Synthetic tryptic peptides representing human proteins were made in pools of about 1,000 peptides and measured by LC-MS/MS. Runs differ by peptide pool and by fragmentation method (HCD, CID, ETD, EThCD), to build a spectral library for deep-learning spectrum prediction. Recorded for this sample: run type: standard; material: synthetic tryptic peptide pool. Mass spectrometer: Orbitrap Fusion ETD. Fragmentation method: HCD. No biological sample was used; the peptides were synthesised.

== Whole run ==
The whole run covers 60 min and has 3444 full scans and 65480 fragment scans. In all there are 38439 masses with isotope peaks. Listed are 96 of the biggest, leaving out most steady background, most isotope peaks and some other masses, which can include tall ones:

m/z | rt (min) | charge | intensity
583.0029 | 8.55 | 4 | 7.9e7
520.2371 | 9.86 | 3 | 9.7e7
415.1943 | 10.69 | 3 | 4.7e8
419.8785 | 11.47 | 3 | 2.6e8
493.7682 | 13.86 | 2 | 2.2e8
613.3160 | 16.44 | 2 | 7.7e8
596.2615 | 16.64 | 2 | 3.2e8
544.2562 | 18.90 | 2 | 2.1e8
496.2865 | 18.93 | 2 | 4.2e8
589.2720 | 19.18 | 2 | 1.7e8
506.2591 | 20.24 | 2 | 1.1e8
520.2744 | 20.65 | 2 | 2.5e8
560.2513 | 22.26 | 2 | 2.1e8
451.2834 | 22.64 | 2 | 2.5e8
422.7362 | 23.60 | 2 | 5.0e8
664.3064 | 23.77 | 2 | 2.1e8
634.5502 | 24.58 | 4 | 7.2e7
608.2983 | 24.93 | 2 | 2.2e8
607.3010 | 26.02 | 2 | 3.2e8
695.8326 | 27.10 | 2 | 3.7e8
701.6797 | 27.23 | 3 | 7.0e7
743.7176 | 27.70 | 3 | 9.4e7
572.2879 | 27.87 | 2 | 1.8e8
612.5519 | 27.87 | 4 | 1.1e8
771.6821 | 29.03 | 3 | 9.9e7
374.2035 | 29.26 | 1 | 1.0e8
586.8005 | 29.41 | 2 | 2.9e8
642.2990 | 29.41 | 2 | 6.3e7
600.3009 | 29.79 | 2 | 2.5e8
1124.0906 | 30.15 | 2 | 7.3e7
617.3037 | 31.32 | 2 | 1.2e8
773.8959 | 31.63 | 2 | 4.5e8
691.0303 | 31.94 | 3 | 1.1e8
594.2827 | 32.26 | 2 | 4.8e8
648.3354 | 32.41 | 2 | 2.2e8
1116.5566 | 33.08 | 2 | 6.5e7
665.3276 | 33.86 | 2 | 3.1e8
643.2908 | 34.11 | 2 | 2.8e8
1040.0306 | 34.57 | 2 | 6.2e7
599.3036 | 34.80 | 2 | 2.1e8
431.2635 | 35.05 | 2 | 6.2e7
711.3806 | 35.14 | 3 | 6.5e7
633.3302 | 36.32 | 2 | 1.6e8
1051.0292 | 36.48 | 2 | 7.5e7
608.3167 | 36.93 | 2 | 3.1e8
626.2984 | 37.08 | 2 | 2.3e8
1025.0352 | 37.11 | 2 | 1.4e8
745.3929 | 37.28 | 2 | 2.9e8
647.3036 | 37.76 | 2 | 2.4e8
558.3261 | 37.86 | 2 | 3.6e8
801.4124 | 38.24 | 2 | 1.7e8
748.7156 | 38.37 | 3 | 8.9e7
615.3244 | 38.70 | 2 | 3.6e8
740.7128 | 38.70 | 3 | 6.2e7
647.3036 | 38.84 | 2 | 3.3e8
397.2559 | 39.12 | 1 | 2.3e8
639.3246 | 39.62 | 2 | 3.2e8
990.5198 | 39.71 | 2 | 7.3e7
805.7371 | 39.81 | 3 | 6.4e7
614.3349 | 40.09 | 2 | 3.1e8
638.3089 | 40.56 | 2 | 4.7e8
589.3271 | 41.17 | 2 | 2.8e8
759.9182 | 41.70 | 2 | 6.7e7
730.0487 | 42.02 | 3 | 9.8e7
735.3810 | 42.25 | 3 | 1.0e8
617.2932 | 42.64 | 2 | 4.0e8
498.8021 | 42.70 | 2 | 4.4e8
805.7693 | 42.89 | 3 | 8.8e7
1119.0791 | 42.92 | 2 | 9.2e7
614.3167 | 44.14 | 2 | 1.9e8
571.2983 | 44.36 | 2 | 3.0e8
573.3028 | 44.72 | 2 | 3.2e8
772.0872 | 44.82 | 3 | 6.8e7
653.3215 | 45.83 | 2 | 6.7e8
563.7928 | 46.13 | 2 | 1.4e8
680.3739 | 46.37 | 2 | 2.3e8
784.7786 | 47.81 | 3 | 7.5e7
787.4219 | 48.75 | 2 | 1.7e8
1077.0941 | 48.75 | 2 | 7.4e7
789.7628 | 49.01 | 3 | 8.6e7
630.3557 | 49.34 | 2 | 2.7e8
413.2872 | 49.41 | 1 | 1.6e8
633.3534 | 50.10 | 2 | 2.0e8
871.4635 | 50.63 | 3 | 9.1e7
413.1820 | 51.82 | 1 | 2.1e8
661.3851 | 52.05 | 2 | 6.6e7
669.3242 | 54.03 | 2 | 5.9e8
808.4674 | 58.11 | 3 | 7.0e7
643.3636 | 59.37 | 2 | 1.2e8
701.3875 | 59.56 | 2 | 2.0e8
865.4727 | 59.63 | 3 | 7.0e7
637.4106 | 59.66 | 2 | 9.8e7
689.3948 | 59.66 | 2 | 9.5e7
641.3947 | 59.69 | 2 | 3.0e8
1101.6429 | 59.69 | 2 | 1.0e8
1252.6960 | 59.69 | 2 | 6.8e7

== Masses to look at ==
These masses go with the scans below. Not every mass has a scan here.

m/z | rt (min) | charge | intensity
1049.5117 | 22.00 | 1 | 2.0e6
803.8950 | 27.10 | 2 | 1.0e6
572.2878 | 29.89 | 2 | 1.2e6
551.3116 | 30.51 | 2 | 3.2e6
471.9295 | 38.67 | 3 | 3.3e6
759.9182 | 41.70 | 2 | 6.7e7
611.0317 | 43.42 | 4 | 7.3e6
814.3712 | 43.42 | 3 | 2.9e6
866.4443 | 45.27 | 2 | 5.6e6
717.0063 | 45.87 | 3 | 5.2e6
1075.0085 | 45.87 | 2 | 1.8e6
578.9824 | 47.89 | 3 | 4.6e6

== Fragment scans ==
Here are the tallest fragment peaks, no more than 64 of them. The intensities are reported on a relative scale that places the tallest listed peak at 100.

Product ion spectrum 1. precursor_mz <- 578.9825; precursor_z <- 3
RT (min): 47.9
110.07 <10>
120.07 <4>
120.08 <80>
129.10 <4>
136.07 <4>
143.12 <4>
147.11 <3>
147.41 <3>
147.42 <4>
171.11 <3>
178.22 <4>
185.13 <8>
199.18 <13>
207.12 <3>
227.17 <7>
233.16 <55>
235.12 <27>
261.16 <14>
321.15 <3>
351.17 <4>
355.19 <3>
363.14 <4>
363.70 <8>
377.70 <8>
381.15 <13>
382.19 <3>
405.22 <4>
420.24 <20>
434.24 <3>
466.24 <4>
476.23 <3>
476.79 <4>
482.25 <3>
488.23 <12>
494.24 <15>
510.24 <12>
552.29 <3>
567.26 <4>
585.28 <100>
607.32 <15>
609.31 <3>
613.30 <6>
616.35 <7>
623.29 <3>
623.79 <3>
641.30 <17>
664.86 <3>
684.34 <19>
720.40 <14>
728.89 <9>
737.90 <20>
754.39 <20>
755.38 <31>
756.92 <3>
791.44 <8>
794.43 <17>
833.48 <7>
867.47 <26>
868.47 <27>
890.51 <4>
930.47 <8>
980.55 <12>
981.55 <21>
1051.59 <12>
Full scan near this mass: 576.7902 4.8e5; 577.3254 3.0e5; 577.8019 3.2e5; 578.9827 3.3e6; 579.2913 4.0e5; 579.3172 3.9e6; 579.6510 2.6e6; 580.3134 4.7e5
Ions assigned: 110.07 = immonium H; 120.08 = immonium F; 143.12 = int(AV-CO); 171.11 = int(AV); 185.13 = int(LA); 199.18 = int(LL-CO); 207.12 = int(PH-CO); 227.17 = int(LL); 233.16 = a2; 235.12 = int(PH); 261.16 = b2; 321.15 = b5(2+); 351.17 = y4; 363.14 = int(ENH-H2O); 377.70 = b6(2+); 381.15 = int(ENH); 382.19 = int(PHF); 405.22 = int(AVPH); 434.24 = b7(2+); 488.23 = y5; 494.24 = int(LENH); 510.24 = int(PHFGA); 585.28 = y6; 613.30 = a5; 616.35 = y12(2+); 623.29 = b5-H2O; 641.30 = b5; 664.86 = y13-NH3(2+); 684.34 = y7; 728.89 = y14-H2O(2+); 737.90 = y14(2+); 754.39 = b6; 755.38 = y8; 794.43 = y15(2+); 867.47 = b7; 868.47 = y9; 980.55 = b8; 981.55 = y10; 1051.59 = b9
Proposed peptides:
1. FLENHLLLAVPHFGAG	near certain, 99%

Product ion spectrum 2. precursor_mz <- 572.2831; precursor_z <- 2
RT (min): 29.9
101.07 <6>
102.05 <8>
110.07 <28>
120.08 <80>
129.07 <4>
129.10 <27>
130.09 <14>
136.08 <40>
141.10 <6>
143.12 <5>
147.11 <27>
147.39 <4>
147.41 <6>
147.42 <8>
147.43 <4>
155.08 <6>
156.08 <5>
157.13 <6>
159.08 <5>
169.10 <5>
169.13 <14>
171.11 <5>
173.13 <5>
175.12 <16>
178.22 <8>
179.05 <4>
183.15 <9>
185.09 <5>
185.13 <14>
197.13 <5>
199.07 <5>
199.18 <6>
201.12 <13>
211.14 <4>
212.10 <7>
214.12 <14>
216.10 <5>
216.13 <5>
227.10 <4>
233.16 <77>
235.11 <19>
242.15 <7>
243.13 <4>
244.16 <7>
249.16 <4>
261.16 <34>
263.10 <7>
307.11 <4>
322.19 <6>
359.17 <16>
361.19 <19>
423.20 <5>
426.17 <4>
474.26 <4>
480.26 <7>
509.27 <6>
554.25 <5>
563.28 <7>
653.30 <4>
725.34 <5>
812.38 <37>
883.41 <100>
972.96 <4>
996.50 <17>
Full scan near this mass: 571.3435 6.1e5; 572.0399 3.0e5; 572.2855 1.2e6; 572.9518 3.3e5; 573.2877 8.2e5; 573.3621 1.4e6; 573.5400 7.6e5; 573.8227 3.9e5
Ions assigned: no ion series assigned
Proposed peptides: unassigned

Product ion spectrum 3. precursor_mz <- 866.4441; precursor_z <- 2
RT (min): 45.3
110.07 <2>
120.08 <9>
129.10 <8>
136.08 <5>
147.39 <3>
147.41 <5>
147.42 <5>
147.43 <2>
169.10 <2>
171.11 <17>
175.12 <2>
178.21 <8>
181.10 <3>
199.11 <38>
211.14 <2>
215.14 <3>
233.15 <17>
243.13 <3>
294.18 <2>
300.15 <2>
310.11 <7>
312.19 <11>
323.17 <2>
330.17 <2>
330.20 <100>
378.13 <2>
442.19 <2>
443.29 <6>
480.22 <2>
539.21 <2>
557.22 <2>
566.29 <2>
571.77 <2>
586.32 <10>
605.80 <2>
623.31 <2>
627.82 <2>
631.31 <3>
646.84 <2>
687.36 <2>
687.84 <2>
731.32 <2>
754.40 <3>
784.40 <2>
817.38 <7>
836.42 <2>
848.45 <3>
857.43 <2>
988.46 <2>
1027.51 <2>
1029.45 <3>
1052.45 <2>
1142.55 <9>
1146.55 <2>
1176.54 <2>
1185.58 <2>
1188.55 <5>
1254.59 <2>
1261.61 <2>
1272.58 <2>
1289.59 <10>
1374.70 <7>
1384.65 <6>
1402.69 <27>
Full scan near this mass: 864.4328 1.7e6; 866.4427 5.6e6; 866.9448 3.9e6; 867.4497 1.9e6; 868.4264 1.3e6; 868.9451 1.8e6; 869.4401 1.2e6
Ions assigned: 120.08 = immonium F; 169.10 = int(PA); 171.11 = int(PT-CO); 181.10 = int(PT-H2O); 199.11 = int(PT); 211.14 = int(LP); 215.14 = b2; 233.15 = y2; 312.19 = y3-H2O; 330.20 = y3; 378.13 = int(DDF); 442.19 = int(PASAD); 443.29 = y4; 557.22 = int(PASADD); 571.77 = b11(2+); 586.32 = b5; 687.36 = y6-H2O; 754.40 = b7; 857.43 = precursor-H2O(2+); 1027.51 = b10; 1142.55 = b11; 1146.55 = y11; 1261.61 = a12; 1272.58 = b12-NH3; 1289.59 = b12; 1374.70 = a13; 1384.65 = b13-H2O; 1402.69 = b13
Proposed peptides:
1. ITKNEPASADDFLPTL	near certain, 99%

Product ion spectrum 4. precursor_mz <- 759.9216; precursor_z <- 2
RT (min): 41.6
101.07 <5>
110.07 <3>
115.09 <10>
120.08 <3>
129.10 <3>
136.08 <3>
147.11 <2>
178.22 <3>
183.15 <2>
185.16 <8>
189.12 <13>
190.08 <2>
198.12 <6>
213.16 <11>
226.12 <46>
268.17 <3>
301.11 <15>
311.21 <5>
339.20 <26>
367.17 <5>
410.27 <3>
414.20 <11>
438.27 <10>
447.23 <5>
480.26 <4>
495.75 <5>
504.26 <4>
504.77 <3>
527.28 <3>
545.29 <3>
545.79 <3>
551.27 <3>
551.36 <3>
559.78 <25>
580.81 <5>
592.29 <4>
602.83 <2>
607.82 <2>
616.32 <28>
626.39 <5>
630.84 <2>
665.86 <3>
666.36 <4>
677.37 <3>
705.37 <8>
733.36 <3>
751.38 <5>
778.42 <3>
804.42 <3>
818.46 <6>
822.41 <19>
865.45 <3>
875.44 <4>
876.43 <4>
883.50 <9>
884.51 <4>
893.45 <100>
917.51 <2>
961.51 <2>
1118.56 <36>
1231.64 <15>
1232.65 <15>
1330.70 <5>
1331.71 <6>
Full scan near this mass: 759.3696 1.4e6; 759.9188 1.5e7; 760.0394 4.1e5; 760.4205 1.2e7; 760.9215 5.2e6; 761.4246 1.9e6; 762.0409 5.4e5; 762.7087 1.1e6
Ions assigned: 101.07 = immonium Q; 110.07 = immonium H; 185.16 = int(LV-CO); 189.12 = y2; 198.12 = int(PQ-CO); 213.16 = int(LV); 226.12 = int(PQ); 301.11 = b3; 339.20 = int(PQL); 367.17 = int(SHAA); 414.20 = b4; 438.27 = int(PQLV); 447.23 = b9(2+); 495.75 = b10(2+); 527.28 = b5; 551.27 = b11-NH3(2+); 551.36 = int(PQLVL); 559.78 = b11(2+); 616.32 = b12(2+); 626.39 = y6; 665.86 = b13(2+); 666.36 = b13(2+) 13C; 733.36 = b7-H2O; 751.38 = b7; 822.41 = b8; 865.45 = a9; 875.44 = b9-H2O; 876.43 = b9-NH3; 893.45 = b9; 1118.56 = b11; 1231.64 = b12; 1232.65 = b12 13C; 1330.70 = b13; 1331.71 = b13 13C
Proposed peptides:
1. DGQIISHAAPQLVLG	near certain, 99%

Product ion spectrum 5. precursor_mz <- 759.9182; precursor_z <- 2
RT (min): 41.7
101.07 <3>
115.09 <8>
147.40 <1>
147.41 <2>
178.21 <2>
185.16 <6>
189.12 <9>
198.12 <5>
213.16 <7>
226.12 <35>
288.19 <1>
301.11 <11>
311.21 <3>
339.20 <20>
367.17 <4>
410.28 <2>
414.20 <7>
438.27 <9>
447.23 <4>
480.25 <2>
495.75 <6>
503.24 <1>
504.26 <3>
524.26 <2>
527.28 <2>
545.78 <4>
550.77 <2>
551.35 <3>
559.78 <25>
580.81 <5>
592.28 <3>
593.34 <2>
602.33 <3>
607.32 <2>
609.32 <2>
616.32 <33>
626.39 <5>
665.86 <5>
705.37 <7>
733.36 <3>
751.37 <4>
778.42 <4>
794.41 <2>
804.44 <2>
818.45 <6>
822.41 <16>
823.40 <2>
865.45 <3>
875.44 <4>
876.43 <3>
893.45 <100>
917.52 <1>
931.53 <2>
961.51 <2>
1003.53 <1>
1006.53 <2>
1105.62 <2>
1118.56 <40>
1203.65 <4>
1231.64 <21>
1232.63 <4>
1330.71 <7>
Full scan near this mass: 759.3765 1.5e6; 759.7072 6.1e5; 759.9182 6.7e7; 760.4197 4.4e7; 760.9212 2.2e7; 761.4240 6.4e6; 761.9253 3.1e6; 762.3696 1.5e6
Same precursor as scan 4 and at about the same time. Recurring here: scan 4's b11, b11(2+), b12, b12(2+), b13, b13(2+), y2 and y6.
Ions assigned: 101.07 = immonium Q; 185.16 = int(LV-CO); 189.12 = y2; 198.12 = int(PQ-CO); 213.16 = int(LV); 226.12 = int(PQ); 288.19 = y3; 301.11 = b3; 339.20 = int(PQL); 367.17 = int(SHAA); 414.20 = b4; 438.27 = int(PQLV); 447.23 = b9(2+); 495.75 = b10(2+); 527.28 = b5; 550.77 = b11-H2O(2+); 551.35 = int(PQLVL); 559.78 = b11(2+); 607.32 = b12-H2O(2+); 616.32 = b12(2+); 626.39 = y6; 665.86 = b13(2+); 733.36 = b7-H2O; 751.37 = b7; 794.41 = a8; 822.41 = b8; 823.40 = b8 13C; 865.45 = a9; 875.44 = b9-H2O; 876.43 = b9-NH3; 893.45 = b9; 1118.56 = b11; 1203.65 = a12; 1231.64 = b12; 1232.63 = b12 13C; 1330.71 = b13
Proposed peptides:
1. DGQIISHAAPQLVLG	near certain, 99%

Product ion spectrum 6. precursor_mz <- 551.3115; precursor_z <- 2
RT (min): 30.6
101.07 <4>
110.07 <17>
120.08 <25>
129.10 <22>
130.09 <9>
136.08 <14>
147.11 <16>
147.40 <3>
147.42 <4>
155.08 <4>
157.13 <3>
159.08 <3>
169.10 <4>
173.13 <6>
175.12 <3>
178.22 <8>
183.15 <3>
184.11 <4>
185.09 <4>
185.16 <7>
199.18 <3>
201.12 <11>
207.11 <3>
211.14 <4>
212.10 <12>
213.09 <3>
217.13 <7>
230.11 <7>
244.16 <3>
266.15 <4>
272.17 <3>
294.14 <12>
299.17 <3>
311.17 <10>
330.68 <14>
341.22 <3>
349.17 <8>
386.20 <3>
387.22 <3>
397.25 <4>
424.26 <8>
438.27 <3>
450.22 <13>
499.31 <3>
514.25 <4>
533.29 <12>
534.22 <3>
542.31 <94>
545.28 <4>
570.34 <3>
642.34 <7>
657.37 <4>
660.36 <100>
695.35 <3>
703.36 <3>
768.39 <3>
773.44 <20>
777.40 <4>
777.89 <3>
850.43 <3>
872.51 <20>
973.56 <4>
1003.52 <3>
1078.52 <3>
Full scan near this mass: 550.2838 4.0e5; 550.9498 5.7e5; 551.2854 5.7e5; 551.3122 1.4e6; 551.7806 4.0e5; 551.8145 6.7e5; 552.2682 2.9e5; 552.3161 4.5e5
Ions assigned: 101.07 = a1; 129.10 = y1-H2O; 130.09 = y1-NH3; 147.11 = y1; 173.13 = int(TV-CO); 183.15 = int(LP-CO); 201.12 = int(TV); 211.14 = int(LP); 212.10 = b2-H2O; 213.09 = b2-NH3; 230.11 = b2; 311.17 = b3-H2O; 330.68 = y6(2+); 349.17 = y3; 387.22 = y7(2+); 424.26 = b4-H2O; 450.22 = y4; 514.25 = int(PLTSD); 542.31 = precursor-H2O(2+); 642.34 = y6-H2O; 660.36 = y6; 773.44 = y7; 872.51 = y8; 973.56 = y9
Proposed peptides:
1. QTVLPLTSDK	near certain, 99%

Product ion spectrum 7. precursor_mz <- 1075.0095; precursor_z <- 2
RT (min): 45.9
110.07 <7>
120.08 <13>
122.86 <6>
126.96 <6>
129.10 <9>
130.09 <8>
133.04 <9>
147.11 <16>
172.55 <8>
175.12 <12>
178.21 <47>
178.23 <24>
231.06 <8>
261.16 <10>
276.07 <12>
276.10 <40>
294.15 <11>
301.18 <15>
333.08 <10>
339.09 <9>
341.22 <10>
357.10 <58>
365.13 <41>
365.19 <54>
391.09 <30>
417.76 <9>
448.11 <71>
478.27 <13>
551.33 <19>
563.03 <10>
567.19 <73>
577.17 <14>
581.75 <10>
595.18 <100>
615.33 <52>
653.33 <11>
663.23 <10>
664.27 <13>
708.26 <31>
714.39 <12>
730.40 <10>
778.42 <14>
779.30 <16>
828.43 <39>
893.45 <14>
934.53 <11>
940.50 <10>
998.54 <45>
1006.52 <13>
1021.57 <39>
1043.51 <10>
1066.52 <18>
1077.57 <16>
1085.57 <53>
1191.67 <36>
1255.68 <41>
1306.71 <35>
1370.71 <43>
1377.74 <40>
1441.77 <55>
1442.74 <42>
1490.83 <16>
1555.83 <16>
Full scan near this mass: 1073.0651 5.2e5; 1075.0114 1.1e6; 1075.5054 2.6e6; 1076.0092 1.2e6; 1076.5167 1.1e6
Ions assigned: 110.07 = immonium H; 120.08 = immonium F; 129.10 = y1-H2O; 130.09 = y1-NH3; 133.04 = immonium C(cam); 147.11 = y1; 231.06 = b2; 261.16 = int(FL); 276.07 = int(DC(cam)); 294.15 = y2; 301.18 = y3-CH4SO; 333.08 = int(DC(cam)G); 365.13 = int(C(cam)GF); 365.19 = y3; 391.09 = b3; 448.11 = b4; 478.27 = y4; 551.33 = y5-CH4SO; 567.19 = a5; 577.17 = b5-H2O; 595.18 = b5; 615.33 = y5; 708.26 = b6; 714.39 = y6; 779.30 = b7; 828.43 = y7; 998.54 = y9; 1021.57 = y10-CH4SO; 1085.57 = y10; 1191.67 = y12-CH4SO; 1255.68 = y12; 1306.71 = y13-CH4SO; 1370.71 = y13; 1377.74 = y14-CH4SO; 1441.77 = y14; 1490.83 = y15-CH4SO
Proposed peptides:
1. DDC(cam)GFLADGLSGLNVHIAM(ox)K	near certain, 99%

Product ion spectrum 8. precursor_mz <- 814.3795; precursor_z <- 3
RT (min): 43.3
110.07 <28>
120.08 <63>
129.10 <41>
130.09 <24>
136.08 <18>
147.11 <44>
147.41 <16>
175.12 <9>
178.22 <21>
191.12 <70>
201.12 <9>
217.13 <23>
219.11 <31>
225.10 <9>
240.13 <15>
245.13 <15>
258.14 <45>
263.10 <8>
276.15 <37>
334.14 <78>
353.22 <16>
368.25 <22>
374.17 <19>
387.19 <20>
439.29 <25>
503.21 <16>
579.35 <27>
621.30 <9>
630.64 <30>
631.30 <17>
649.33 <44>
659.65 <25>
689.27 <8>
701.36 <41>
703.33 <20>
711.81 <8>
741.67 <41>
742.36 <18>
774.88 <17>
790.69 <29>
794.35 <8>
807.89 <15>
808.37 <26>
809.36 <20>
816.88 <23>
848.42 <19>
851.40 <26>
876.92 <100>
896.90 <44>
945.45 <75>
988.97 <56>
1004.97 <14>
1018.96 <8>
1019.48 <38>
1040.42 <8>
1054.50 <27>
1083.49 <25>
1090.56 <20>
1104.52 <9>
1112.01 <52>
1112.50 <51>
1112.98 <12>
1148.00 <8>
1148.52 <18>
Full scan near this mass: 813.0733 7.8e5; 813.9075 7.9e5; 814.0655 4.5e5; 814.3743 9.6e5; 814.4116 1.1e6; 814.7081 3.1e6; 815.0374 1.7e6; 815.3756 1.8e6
Ions assigned: 110.07 = immonium H; 120.08 = immonium F; 129.10 = y1-H2O; 130.09 = y1-NH3; 147.11 = y1; 191.12 = a2; 217.13 = int(FP-CO); 219.11 = b2; 225.10 = int(SH); 245.13 = int(FP); 258.14 = y2-H2O; 263.10 = int(FD); 276.15 = y2; 334.14 = b3; 374.17 = int(PFE); 387.19 = y3-H2O; 503.21 = int(PFEE); 631.30 = y5-H2O; 649.33 = y5; 689.27 = b6; 701.36 = y11(2+); 703.33 = y17(3+); 711.81 = b12(2+); 741.67 = y18(3+); 774.88 = y12(2+); 790.69 = y19(3+); 807.89 = b14-H2O(2+); 808.37 = precursor-H2O(3+); 809.36 = y6; 816.88 = b14(2+); 848.42 = y13(2+); 876.92 = y14(2+); 896.90 = b15(2+); 945.45 = b16(2+); 988.97 = y16(2+); 1018.96 = b17(2+); 1019.48 = y8; 1040.42 = b9; 1054.50 = y17(2+); 1083.49 = b18(2+); 1112.01 = y18(2+); 1112.50 = y18(2+) 13C; 1148.00 = b19(2+); 1148.52 = y9
Proposed peptides:
1. AFDMSHGFFPREPIC(cam)PFEEK	very likely, 90%

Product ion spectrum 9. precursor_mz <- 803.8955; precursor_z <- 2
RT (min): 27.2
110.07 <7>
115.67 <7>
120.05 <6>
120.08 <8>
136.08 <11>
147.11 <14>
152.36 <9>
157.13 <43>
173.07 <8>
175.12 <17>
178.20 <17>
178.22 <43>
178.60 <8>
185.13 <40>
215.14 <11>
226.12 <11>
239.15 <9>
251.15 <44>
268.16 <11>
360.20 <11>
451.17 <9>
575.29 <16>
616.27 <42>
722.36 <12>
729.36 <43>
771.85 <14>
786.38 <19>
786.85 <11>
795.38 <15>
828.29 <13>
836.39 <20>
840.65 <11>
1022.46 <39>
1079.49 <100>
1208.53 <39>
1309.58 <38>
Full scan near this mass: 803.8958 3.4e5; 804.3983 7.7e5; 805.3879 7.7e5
Ions assigned: 120.08 = immonium F; 157.13 = a2; 175.12 = y1; 185.13 = b2; 215.14 = int(IT); 360.20 = y3; 575.29 = y5; 722.36 = y6; 795.38 = precursor-NH3(2+); 836.39 = y7; 1022.46 = y9; 1079.49 = y10; 1208.53 = y11; 1309.58 = y12
Proposed peptides:
1. AIITEGGENFSQGQR	near certain, 99%

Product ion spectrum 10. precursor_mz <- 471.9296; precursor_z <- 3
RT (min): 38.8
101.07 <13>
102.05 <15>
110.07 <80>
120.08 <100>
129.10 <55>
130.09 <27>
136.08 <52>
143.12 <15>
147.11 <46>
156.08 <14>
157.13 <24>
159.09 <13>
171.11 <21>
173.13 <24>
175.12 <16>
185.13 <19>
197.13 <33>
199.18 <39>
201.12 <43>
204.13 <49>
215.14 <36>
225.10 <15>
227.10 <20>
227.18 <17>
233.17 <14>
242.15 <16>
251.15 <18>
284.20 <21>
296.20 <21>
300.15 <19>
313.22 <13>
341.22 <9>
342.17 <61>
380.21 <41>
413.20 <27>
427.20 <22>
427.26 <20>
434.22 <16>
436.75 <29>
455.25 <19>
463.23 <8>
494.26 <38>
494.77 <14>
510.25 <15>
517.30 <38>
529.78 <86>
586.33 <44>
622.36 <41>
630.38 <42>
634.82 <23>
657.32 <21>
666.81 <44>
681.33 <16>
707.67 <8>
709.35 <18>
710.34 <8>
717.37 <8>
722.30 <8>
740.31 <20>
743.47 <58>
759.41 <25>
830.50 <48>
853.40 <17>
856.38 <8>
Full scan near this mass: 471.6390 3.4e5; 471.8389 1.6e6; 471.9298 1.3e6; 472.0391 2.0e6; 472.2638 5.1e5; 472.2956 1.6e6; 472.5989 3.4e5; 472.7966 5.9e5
Ions assigned: 102.05 = a1; 110.07 = immonium H; 120.08 = immonium F; 129.10 = y1-H2O; 130.09 = y1-NH3; 147.11 = y1; 215.14 = a2; 300.15 = int(LAD); 380.21 = y7(2+); 427.26 = b4; 436.75 = y8(2+); 494.26 = y9(2+); 494.77 = y9(2+) 13C; 529.78 = y10(2+); 586.33 = y11(2+); 622.36 = y6; 759.41 = y7
Proposed peptides:
1. ELLADLHGTVAFK	near certain, 99%

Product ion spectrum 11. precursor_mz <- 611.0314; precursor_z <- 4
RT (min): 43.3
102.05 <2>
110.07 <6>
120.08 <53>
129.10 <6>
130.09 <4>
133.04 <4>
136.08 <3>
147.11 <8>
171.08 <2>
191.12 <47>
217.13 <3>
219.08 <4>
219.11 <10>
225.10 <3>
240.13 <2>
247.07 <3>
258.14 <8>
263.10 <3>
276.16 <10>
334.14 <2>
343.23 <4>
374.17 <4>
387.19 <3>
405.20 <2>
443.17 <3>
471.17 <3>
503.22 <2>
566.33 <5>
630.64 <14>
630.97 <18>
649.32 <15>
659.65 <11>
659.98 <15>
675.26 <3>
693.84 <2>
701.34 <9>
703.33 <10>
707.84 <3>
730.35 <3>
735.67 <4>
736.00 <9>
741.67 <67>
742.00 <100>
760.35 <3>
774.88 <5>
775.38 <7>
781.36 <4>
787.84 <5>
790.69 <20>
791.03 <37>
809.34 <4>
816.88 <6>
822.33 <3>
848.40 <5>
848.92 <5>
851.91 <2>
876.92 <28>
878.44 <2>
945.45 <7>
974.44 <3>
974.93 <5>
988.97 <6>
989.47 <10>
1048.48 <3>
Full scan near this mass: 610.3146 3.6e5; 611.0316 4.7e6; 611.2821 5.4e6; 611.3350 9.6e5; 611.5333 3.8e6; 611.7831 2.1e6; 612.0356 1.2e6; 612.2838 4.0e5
The same neutral mass as scan 8, in a different charge state and at about the same time. Recurring here: that scan's y11(2+), y12(2+), y13(2+), y14(2+), y16(2+), y17(3+), y18(3+) and y19(3+).
Ions assigned: 102.05 = immonium E; 110.07 = immonium H; 120.08 = immonium F; 129.10 = y1-H2O; 130.09 = y1-NH3; 133.04 = immonium C(cam); 147.11 = y1; 191.12 = a2; 219.08 = int(MS); 219.11 = b2; 225.10 = int(SH); 247.07 = int(DM); 258.14 = y2-H2O; 263.10 = int(FD); 276.16 = y2; 334.14 = b3; 374.17 = int(PFE); 387.19 = y3-H2O; 405.20 = y3; 471.17 = int(DMSH); 503.22 = int(PFEE); 649.32 = y5; 659.65 = y16(3+); 659.98 = y16(3+) 13C; 701.34 = y11(2+); 703.33 = y17(3+); 741.67 = y18(3+); 742.00 = y18(3+) 13C; 760.35 = b13(2+); 774.88 = y12(2+); 775.38 = y12(2+) 13C; 790.69 = y19(3+); 791.03 = y19(3+) 13C; 809.34 = y6; 816.88 = b14(2+); 848.40 = y13(2+); 848.92 = y13(2+) 13C; 876.92 = y14(2+); 988.97 = y16(2+); 989.47 = y16(2+) 13C
Proposed peptides:
1. AFDMSHGFFPREPIC(cam)PFEEK	near certain, 99%

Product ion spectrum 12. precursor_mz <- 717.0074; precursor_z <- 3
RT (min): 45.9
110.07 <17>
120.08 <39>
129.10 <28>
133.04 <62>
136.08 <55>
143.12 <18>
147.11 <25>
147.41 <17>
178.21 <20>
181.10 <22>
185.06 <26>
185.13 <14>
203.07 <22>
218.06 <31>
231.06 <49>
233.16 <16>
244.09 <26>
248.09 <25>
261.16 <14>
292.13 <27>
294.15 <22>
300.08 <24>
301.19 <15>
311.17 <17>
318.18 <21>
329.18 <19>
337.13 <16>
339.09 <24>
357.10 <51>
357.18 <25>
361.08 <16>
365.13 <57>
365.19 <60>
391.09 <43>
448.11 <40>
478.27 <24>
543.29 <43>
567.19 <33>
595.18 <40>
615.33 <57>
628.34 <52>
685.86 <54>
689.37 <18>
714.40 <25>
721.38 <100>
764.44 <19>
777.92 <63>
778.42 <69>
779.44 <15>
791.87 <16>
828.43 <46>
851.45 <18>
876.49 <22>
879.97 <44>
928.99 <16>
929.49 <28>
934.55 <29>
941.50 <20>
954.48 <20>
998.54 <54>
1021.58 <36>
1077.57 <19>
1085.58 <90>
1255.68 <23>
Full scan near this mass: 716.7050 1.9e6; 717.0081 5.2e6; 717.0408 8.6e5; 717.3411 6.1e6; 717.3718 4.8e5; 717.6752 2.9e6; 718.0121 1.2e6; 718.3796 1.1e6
The same neutral mass as scan 7, in a different charge state and at about the same time. The peaks in common include that scan's y3, y4, y5, y6, y7, y9, y10 and y12.
Ions assigned: 110.07 = immonium H; 120.08 = immonium F; 129.10 = y1-H2O; 133.04 = immonium C(cam); 147.11 = y1; 185.13 = int(LA); 203.07 = a2; 218.06 = int(C(cam)G); 231.06 = b2; 233.16 = int(FL-CO); 244.09 = int(ADG); 261.16 = int(FL); 294.15 = y2; 301.19 = y3-CH4SO; 318.18 = int(GFL); 357.18 = int(LADG); 365.13 = int(C(cam)GF); 365.19 = y3; 391.09 = b3; 448.11 = b4; 478.27 = y4; 543.29 = y10(2+); 567.19 = a5; 595.18 = b5; 615.33 = y5; 628.34 = y12(2+); 685.86 = y13(2+); 689.37 = y14-CH4SO(2+); 714.40 = y6; 721.38 = y14(2+); 764.44 = y7-CH4SO; 777.92 = y15(2+); 778.42 = y15(2+) 13C; 828.43 = y7; 851.45 = y16(2+); 879.97 = y17(2+); 934.55 = y9-CH4SO; 998.54 = y9; 1021.58 = y10-CH4SO; 1085.58 = y10; 1255.68 = y12
Proposed peptides:
1. DDC(cam)GFLADGLSGLNVHIAM(ox)K	near certain, 99%

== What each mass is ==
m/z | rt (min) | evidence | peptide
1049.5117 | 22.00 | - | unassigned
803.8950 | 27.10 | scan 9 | AIITEGGENFSQGQR
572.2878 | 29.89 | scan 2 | unassigned
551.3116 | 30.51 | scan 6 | QTVLPLTSDK
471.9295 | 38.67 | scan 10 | ELLADLHGTVAFK
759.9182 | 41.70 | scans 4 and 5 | DGQIISHAAPQLVLG
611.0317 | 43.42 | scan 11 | AFDMSHGFFPREPIC(cam)PFEEK
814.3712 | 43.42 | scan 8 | AFDMSHGFFPREPIC(cam)PFEEK
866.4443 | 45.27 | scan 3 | ITKNEPASADDFLPTL
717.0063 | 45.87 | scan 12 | DDC(cam)GFLADGLSGLNVHIAM(ox)K
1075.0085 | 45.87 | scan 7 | DDC(cam)GFLADGLSGLNVHIAM(ox)K
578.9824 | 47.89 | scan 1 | FLENHLLLAVPHFGAG